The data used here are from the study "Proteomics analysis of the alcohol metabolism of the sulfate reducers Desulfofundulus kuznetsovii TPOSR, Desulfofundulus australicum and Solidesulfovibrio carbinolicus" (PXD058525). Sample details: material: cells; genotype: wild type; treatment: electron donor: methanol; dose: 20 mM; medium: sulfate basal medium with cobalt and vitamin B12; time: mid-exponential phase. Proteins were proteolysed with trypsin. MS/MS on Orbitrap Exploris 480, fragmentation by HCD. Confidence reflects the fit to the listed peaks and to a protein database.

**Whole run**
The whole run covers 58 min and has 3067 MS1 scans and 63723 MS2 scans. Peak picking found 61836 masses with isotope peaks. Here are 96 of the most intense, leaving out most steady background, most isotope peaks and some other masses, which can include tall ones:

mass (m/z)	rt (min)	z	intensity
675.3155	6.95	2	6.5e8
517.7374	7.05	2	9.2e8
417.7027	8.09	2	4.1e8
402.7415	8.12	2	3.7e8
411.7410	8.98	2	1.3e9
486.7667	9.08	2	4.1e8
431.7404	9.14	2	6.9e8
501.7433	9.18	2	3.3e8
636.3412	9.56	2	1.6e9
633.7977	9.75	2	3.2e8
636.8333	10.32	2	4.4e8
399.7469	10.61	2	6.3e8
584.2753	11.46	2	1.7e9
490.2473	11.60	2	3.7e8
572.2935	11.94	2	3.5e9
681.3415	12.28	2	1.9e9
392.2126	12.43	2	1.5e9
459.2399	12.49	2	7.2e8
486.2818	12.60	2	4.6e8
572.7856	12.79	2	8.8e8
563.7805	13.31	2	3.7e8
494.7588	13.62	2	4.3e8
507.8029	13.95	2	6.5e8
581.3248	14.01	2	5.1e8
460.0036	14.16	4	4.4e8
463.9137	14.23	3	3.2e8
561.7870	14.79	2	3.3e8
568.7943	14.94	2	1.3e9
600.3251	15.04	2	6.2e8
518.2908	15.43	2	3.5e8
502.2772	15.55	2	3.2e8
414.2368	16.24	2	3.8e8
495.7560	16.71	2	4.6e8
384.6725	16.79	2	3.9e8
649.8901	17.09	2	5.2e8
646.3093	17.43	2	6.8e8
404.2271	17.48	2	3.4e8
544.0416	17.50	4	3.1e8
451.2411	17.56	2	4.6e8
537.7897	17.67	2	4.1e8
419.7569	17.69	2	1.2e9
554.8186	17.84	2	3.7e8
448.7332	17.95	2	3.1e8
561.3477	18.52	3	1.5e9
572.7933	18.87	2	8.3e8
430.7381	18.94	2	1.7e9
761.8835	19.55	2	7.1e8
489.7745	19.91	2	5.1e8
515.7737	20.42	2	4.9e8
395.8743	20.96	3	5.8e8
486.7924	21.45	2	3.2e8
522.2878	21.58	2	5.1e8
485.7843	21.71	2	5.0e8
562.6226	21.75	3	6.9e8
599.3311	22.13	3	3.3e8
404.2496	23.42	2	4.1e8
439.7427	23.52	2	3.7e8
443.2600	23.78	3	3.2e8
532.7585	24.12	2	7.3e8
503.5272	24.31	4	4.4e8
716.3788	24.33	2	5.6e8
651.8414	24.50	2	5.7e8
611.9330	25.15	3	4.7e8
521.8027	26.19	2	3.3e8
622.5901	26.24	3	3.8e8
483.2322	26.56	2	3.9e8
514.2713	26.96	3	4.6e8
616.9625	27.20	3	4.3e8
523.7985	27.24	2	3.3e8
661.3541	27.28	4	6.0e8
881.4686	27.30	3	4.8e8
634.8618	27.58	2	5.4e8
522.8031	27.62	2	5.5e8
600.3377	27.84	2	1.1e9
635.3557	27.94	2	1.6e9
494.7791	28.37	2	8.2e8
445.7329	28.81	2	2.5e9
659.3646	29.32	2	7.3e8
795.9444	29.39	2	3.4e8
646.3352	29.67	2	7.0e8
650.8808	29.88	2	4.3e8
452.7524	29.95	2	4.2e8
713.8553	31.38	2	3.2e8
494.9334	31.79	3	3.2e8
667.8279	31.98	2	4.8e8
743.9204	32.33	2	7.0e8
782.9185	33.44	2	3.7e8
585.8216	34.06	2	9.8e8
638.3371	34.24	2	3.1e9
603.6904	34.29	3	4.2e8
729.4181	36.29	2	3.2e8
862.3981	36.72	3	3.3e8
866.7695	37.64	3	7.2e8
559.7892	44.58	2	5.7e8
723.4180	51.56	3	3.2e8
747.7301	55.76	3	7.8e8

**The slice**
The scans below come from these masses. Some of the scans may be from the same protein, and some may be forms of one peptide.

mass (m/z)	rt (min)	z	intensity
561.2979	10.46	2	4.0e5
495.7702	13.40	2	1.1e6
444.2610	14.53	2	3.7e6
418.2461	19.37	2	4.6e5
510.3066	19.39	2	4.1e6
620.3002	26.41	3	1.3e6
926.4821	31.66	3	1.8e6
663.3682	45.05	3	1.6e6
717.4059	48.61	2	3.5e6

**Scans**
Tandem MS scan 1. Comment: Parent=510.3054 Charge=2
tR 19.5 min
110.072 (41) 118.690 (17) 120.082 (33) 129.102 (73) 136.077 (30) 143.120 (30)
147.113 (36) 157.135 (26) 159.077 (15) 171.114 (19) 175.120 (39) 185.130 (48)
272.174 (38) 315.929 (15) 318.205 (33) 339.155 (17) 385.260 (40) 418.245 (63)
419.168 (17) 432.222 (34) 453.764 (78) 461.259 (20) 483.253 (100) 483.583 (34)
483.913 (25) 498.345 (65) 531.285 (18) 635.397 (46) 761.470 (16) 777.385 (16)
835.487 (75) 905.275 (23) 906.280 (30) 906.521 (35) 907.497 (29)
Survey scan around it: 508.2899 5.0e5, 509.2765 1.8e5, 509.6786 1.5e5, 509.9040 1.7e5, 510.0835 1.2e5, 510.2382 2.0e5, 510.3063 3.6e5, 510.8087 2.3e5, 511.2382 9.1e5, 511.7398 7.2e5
Candidate peptides:
#1 IAAEHLLPR (prob. 0.99)
Protein: endopeptidase La (C3Y92_15605, A0A4P6HMW2, Solidesulfovibrio carbinolicus)
Peak annotations: 110.072 is imm H, 157.135 is a2, 175.120 is y1, 185.130 is b2, 272.174 is y2, 318.205 is y5^2, 385.260 is y3, 418.245 is y7^2, 453.764 is y8^2, 498.345 is y4, 635.397 is y5, 835.487 is y7, 906.521 is y8

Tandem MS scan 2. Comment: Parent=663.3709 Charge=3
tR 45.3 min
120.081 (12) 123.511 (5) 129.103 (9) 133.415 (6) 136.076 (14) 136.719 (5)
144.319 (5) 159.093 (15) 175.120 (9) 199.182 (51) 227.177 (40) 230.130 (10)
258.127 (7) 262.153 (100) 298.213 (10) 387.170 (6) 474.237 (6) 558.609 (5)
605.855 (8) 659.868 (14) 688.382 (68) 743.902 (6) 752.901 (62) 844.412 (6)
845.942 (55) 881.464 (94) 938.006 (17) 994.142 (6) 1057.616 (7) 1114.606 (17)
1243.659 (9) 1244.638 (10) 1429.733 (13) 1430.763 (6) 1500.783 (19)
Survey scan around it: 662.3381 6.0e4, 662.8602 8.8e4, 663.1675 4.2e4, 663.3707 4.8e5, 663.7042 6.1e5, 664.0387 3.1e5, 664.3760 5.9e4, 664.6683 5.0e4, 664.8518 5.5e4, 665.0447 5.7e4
Candidate peptides:
#1 ILAWEGPFVFVRVPDSR (prob. 0.99)
Protein: SH3 domain-containing protein (C3Y92_14140, A0A4P6I357, Solidesulfovibrio carbinolicus)
Peak annotations: 120.081 is imm F, 159.093 is imm W, 175.120 is y1, 199.182 is a2, 227.177 is b2, 230.130 is internal-AW-CO, 258.127 is internal-AW, 262.153 is y2, 298.213 is b3, 387.170 is internal-AWE, 474.237 is y4, 659.868 is y11^2, 688.382 is y12^2, 743.902 is y13-H2O^2, 752.901 is y13^2, 845.942 is y14^2, 881.464 is y15^2, 938.006 is y16^2

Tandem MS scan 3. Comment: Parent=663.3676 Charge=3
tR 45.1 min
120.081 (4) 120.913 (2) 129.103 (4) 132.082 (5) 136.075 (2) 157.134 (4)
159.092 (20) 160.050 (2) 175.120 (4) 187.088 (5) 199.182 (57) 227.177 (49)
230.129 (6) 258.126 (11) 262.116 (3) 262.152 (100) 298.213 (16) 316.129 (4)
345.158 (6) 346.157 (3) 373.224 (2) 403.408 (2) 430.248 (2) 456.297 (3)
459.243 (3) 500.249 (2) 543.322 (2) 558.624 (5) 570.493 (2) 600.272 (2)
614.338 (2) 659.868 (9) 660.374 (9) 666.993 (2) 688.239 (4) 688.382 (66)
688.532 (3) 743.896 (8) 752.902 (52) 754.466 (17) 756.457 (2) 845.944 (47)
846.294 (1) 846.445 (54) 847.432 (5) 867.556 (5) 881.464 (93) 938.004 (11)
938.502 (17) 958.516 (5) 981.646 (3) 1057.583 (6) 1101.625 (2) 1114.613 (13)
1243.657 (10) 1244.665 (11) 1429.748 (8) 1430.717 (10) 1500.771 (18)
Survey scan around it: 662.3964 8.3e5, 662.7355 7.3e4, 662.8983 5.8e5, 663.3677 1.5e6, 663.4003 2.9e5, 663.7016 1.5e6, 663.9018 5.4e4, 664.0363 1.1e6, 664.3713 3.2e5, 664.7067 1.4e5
Same precursor as scan 2 and at about the same time. Shared peaks include that scan's y1, y2, y11^2, y12^2, y13^2, y14^2, y15^2 and y16^2.
Candidate peptides:
#1 ILAWEGPFVFVRVPDSR (prob. 0.99)
Protein: SH3 domain-containing protein (C3Y92_14140, A0A4P6I357, Solidesulfovibrio carbinolicus)
Peak annotations: 120.081 is imm F, 159.092 is imm W, 175.120 is y1, 199.182 is a2, 227.177 is b2, 230.129 is internal-AW-CO, 258.126 is internal-AW, 262.152 is y2, 298.213 is b3, 316.129 is internal-WE, 500.249 is internal-LAWE, 659.868 is y11^2, 660.374 is y11^2 isotope, 688.382 is y12^2, 743.896 is y13-H2O^2, 752.902 is y13^2, 845.944 is y14^2, 846.445 is y14^2 isotope, 881.464 is y15^2, 938.004 is y16^2, 938.502 is y16^2 isotope, 958.516 is y8-NH3, 1057.583 is y9-NH3

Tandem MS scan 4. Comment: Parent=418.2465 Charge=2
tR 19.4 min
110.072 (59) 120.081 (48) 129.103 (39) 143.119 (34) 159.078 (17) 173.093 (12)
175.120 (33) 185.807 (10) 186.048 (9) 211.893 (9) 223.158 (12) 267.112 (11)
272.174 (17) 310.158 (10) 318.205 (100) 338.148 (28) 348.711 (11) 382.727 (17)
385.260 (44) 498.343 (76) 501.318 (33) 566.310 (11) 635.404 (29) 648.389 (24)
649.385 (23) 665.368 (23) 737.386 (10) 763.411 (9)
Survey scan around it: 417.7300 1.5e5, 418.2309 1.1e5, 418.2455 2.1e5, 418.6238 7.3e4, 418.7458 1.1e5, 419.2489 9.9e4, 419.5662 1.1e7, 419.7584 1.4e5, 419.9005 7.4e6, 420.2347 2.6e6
Against scan 1, this peptide measures about 184.12 Da lighter. The two peak together, so the shorter may have broken off the longer in the ion source. Recurring here: scan 1's y1, y2, y3, y4, y5 and y5^2.
Candidate peptides:
#1 AEHLLPR (prob. 0.99)
Protein: endopeptidase La (C3Y92_15605, A0A4P6HMW2, Solidesulfovibrio carbinolicus)
Peak annotations: 110.072 is imm H, 173.093 is a2, 175.120 is y1, 267.112 is internal-EH, 272.174 is y2, 318.205 is y5^2, 338.148 is b3, 382.727 is y6^2, 385.260 is y3, 498.343 is y4, 635.404 is y5

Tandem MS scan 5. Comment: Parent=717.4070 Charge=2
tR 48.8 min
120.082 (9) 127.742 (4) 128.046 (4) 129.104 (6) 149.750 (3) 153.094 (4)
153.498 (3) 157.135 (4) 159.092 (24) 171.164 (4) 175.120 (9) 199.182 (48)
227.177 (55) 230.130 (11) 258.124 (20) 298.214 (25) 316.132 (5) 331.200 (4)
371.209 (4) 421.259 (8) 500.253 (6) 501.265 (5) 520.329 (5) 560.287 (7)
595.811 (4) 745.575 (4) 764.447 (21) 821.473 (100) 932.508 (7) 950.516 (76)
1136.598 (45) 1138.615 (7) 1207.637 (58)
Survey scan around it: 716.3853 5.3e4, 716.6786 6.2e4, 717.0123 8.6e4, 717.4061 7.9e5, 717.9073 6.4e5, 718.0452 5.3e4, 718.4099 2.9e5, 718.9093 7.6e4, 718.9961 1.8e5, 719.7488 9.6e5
Against scan 3, this peptide measures about 554.28 Da lighter. The peaks in common include that scan's b2, b3 and y1.
Candidate peptides:
#1 ILAWEGPFVFVR (prob. 0.99)
Protein: SH3 domain-containing protein (C3Y92_14140, A0A4P6I357, Solidesulfovibrio carbinolicus)
Peak annotations: 120.082 is imm F, 159.092 is imm W, 175.120 is y1, 199.182 is a2, 227.177 is b2, 230.130 is internal-AW-CO, 258.124 is internal-AW, 298.214 is b3, 316.132 is internal-WE, 371.209 is internal-LAW, 421.259 is y3, 500.253 is internal-LAWE, 520.329 is y4, 560.287 is y9-NH3^2, 595.811 is y10-NH3^2, 764.447 is y6, 821.473 is y7, 932.508 is y8-H2O, 950.516 is y8, 1136.598 is y9, 1207.637 is y10

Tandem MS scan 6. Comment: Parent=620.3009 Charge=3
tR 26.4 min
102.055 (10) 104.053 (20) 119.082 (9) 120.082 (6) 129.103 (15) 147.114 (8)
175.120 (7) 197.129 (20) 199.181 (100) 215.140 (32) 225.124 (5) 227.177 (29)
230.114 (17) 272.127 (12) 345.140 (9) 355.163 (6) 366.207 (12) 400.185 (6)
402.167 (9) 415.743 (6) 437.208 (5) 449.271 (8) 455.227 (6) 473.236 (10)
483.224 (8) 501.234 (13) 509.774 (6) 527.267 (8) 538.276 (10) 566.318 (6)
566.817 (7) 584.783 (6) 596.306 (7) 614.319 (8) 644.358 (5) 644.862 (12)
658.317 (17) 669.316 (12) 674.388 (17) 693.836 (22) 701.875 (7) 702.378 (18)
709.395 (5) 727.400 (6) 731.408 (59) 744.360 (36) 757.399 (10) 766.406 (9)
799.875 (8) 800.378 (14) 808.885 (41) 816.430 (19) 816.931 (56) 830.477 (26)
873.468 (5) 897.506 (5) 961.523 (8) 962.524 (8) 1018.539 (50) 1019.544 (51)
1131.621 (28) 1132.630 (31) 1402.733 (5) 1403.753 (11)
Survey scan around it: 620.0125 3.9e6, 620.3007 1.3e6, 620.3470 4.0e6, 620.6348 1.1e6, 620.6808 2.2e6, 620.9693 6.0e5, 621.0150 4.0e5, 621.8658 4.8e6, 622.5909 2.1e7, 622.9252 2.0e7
Candidate peptides:
#1 EIETAFDRLDMPHER (prob. 0.99)
Protein: Spore protein YkvP/CgeB glycosyl transferase-like domain-containing protein (C3Y92_01095, A0A4P6HLE7, Solidesulfovibrio carbinolicus)
Peak annotations: 102.055 is a1, 104.053 is imm M, 120.082 is imm F, 175.120 is y1, 215.140 is a2, 225.124 is b2-H2O, 527.267 is y8^2, 538.276 is y4, 584.783 is y9^2, 658.317 is y10^2, 669.316 is y5, 693.836 is y11^2, 744.360 is y12^2, 799.875 is y13-H2O^2, 800.378 is y13-H2O^2 isotope, 808.885 is y13^2

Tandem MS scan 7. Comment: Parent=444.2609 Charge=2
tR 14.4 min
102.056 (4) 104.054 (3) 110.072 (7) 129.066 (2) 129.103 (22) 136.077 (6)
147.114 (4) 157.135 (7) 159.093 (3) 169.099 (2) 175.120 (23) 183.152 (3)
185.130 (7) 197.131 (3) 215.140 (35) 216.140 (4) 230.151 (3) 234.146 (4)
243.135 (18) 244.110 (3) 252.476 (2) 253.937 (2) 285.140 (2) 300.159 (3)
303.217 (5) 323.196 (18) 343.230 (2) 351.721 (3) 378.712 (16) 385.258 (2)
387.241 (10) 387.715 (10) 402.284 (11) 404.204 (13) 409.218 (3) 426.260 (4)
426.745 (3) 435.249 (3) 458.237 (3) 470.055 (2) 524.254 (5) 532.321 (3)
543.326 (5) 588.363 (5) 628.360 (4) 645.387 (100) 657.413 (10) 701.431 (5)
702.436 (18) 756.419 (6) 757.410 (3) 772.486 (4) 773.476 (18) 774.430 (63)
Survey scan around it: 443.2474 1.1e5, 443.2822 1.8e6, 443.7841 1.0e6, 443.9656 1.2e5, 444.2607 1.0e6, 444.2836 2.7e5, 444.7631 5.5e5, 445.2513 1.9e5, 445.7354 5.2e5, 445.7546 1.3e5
Candidate peptides:
#1 IEGWVKR (prob. 0.99)
Protein: SH3 domain-containing protein (C3Y92_14140, A0A4P6I357, Solidesulfovibrio carbinolicus)
Peak annotations: 102.056 is imm E, 159.093 is imm W, 175.120 is y1, 215.140 is a2, 243.135 is b2, 244.110 is internal-GW, 300.159 is b3, 303.217 is y2, 323.196 is y5^2, 378.712 is y6-H2O^2, 385.258 is y3-NH3, 387.715 is y6^2, 402.284 is y3, 435.249 is p-H2O^2, 588.363 is y4, 628.360 is y5-NH3, 645.387 is y5, 756.419 is y6-H2O, 757.410 is y6-NH3, 774.430 is y6

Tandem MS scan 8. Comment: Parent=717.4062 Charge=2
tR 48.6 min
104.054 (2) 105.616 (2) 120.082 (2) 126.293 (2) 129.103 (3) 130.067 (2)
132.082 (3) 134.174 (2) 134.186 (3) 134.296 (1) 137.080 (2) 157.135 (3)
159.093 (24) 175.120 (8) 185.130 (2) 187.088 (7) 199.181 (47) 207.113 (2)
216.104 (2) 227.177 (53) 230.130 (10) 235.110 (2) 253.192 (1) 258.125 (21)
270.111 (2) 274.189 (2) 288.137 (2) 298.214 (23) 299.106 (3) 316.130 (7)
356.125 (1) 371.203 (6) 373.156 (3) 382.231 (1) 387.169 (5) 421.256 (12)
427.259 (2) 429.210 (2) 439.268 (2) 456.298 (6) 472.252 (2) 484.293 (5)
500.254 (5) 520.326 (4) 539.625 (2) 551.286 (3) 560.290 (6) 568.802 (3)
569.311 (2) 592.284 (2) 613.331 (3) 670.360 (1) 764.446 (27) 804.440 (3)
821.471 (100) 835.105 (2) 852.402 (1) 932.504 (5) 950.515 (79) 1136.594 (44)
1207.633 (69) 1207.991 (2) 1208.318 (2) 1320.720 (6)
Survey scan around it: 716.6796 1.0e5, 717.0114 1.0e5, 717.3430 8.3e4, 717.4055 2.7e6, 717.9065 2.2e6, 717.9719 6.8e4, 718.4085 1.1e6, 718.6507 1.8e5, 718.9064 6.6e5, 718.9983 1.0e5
The same precursor as scan 5 and at about the same time. Recurring here: that scan's y1, y3, y4, y6, y7, y8, y9 and y10.
Candidate peptides:
#1 ILAWEGPFVFVR (prob. 0.99)
Protein: SH3 domain-containing protein (C3Y92_14140, A0A4P6I357, Solidesulfovibrio carbinolicus)
Peak annotations: 120.082 is imm F, 157.135 is internal-LA-CO, 159.093 is imm W, 175.120 is y1, 185.130 is internal-LA, 199.181 is a2, 227.177 is b2, 230.130 is internal-AW-CO, 258.125 is internal-AW, 274.189 is y2, 288.137 is internal-WE-CO, 298.214 is b3, 316.130 is internal-WE, 387.169 is internal-AWE, 421.256 is y3, 456.298 is a4, 484.293 is b4, 500.254 is internal-LAWE, 520.326 is y4, 560.290 is y9-NH3^2, 568.802 is y9^2, 613.331 is b5, 670.360 is b6, 764.446 is y6, 804.440 is y7-NH3, 821.471 is y7, 932.504 is y8-H2O, 950.515 is y8, 1136.594 is y9, 1207.633 is y10, 1320.720 is y11

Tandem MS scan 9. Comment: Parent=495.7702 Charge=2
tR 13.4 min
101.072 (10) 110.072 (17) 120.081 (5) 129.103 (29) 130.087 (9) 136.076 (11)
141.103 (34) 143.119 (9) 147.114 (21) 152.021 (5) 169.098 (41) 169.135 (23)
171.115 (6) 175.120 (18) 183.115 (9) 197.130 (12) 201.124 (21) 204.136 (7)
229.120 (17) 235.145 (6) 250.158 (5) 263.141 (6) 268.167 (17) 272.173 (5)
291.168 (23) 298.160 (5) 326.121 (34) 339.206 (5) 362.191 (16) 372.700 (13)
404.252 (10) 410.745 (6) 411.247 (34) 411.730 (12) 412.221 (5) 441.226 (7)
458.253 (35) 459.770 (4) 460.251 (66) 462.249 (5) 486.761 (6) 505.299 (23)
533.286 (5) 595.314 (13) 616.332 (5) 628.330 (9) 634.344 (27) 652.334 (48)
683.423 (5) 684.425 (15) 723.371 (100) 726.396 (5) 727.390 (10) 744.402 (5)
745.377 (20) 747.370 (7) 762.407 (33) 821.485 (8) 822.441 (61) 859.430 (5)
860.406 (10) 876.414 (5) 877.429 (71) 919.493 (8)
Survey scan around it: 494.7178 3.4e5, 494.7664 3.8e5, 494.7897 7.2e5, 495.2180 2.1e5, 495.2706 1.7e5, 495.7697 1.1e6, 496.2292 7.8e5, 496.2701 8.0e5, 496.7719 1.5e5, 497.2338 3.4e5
Candidate peptides:
#1 APVAGHPWR (prob. 0.99)
Protein: Spore protein YkvP/CgeB glycosyl transferase-like domain-containing protein (C3Y92_01095, A0A4P6HLE7, Solidesulfovibrio carbinolicus)
Peak annotations: 110.072 is imm H, 141.103 is a2, 143.119 is internal-VA-CO, 169.098 is b2, 169.135 is internal-PV-CO, 171.115 is internal-VA, 175.120 is y1, 197.130 is internal-PV, 250.158 is b3-H2O, 268.167 is b3, 298.160 is y4^2, 339.206 is b4, 362.191 is y6^2, 441.226 is y3-NH3, 458.253 is y3, 460.251 is y8^2, 462.249 is internal-PVAGH, 486.761 is p-H2O^2, 533.286 is b6, 595.314 is y4, 652.334 is y5, 723.371 is y6, 822.441 is y7, 919.493 is y8
Looks chimeric with: IDQETLSGK (2+), giving 147.114 is y1, 204.136 is y2, 229.120 is b2, 291.168 is y3, 404.252 is y4, 505.299 is y5, 634.344 is y6, 762.407 is y7, 877.429 is y8

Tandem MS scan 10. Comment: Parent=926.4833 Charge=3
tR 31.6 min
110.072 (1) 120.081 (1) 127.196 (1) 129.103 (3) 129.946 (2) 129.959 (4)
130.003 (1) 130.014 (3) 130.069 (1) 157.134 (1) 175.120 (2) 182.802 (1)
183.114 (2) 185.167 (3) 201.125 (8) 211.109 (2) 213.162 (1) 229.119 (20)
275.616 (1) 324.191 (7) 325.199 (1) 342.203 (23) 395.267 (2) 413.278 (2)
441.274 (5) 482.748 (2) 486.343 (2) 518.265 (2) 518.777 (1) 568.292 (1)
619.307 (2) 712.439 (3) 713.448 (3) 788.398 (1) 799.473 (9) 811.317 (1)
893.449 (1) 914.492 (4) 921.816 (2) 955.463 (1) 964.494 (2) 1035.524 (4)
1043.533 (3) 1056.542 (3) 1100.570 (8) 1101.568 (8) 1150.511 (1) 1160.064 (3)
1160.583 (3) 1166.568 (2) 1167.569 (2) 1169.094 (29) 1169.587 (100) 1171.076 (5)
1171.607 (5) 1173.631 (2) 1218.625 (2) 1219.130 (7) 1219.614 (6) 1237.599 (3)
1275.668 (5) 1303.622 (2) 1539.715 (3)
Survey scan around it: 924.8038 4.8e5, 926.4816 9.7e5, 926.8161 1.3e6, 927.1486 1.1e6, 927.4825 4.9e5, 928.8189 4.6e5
Candidate peptides:
#1 EVLVPEANRPEVAAMAGEDSPEVLVR (prob. 0.90)
Protein: endopeptidase La (C3Y92_15605, A0A4P6HMW2, Solidesulfovibrio carbinolicus)
Peak annotations: 175.120 is y1, 185.167 is internal-VL-CO, 201.125 is a2, 211.109 is b2-H2O, 213.162 is internal-VL, 229.119 is b2, 324.191 is b3-H2O, 342.203 is b3, 413.278 is a4, 441.274 is b4, 486.343 is y4, 568.292 is internal-PEANR, 712.439 is y6, 799.473 is y7, 914.492 is y8, 1043.533 is y9, 1100.570 is y10, 1101.568 is y10 isotope, 1160.583 is y22-NH3^2, 1169.094 is y22^2, 1171.607 is y11, 1218.625 is y23^2

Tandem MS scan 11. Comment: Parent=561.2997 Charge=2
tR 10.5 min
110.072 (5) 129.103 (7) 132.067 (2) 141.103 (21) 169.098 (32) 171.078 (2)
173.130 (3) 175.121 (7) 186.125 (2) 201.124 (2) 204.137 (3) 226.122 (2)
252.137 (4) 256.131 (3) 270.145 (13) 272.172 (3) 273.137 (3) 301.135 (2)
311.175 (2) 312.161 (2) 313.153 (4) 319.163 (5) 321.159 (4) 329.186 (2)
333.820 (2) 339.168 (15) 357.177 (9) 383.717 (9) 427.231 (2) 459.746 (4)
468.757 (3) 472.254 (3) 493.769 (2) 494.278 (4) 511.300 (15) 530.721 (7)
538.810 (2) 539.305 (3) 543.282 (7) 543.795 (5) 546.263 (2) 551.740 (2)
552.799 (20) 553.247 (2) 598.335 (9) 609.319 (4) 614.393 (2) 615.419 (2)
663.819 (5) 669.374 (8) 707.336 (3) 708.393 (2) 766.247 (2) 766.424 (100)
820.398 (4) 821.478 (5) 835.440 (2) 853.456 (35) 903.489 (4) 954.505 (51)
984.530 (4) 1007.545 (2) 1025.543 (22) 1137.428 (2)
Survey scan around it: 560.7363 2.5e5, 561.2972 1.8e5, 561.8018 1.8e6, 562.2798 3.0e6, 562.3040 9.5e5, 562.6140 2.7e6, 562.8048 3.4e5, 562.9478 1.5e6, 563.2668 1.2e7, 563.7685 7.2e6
Candidate peptides:
#1 HYLVHPAER (prob. 0.90)
Protein: Spore protein YkvP/CgeB glycosyl transferase-like domain-containing protein (C3Y92_01095, A0A4P6HLE7, Solidesulfovibrio carbinolicus)
Peak annotations: 110.072 is imm H, 175.121 is y1, 273.137 is a2, 301.135 is b2, 472.254 is y4, 552.799 is p-NH3^2, 609.319 is y5, 708.393 is y6, 821.478 is y7, 984.530 is y8

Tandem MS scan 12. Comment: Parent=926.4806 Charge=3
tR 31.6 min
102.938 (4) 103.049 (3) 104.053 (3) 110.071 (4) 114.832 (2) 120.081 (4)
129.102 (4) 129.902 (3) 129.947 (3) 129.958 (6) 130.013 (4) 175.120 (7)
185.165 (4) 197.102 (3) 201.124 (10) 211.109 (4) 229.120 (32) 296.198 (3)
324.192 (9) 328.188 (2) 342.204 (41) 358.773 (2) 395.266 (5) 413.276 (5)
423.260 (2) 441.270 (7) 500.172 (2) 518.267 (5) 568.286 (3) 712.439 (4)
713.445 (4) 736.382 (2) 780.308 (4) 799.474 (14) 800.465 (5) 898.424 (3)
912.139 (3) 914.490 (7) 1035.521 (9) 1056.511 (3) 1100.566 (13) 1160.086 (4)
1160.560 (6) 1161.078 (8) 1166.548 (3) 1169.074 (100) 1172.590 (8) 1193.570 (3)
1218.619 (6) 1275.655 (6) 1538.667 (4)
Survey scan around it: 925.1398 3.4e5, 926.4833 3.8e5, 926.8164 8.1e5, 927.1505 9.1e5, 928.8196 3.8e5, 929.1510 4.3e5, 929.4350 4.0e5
The same precursor as scan 10 and at about the same time. The peaks in common include scan 10's b4, y1, y6, y7, y8, y10, y22^2 and y23^2.
Candidate peptides:
#1 EVLVPEANRPEVAAMAGEDSPEVLVR (prob. 0.90)
Protein: endopeptidase La (C3Y92_15605, A0A4P6HMW2, Solidesulfovibrio carbinolicus)
Peak annotations: 104.053 is imm M, 175.120 is y1, 201.124 is a2, 211.109 is b2-H2O, 229.120 is b2, 324.192 is b3-H2O, 342.204 is b3, 413.276 is a4, 423.260 is b4-H2O, 441.270 is b4, 568.286 is internal-PEANR, 712.439 is y6, 799.474 is y7, 914.490 is y8, 1100.566 is y10, 1160.086 is y22-H2O^2, 1160.560 is y22-NH3^2, 1169.074 is y22^2, 1218.619 is y23^2

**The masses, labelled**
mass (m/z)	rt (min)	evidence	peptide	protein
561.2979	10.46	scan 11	HYLVHPAER	Spore protein YkvP/CgeB glycosyl transferase-like domain-containing protein (A0A4P6HLE7)
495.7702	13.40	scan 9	APVAGHPWR	Spore protein YkvP/CgeB glycosyl transferase-like domain-containing protein (A0A4P6HLE7)
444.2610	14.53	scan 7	IEGWVKR	SH3 domain-containing protein (A0A4P6I357)
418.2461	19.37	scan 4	AEHLLPR	endopeptidase La (A0A4P6HMW2)
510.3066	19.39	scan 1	IAAEHLLPR	endopeptidase La (A0A4P6HMW2)
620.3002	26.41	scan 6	EIETAFDRLDMPHER	Spore protein YkvP/CgeB glycosyl transferase-like domain-containing protein (A0A4P6HLE7)
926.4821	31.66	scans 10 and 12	EVLVPEANRPEVAAMAGEDSPEVLVR	endopeptidase La (A0A4P6HMW2)
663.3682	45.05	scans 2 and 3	ILAWEGPFVFVRVPDSR	SH3 domain-containing protein (A0A4P6I357)
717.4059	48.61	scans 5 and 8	ILAWEGPFVFVR	SH3 domain-containing protein (A0A4P6I357)

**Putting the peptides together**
- Scans 1, 4, 10 and 12: 3 peptides of endopeptidase La (C3Y92_15605, A0A4P6HMW2, Solidesulfovibrio carbinolicus). These scans cover residues 397-405 and 630-655 of its 669 residues.
- Scans 2, 3, 5, 7 and 8: 3 peptides of SH3 domain-containing protein (C3Y92_14140, A0A4P6I357, Solidesulfovibrio carbinolicus). These scans cover residues 110-133 of its 138 residues.
- Scans 6, 9 and 11: 3 peptides of Spore protein YkvP/CgeB glycosyl transferase-like domain-containing protein (C3Y92_01095, A0A4P6HLE7, Solidesulfovibrio carbinolicus). These scans cover residues 195-209, 323-331 and 526-534 of its 568 residues.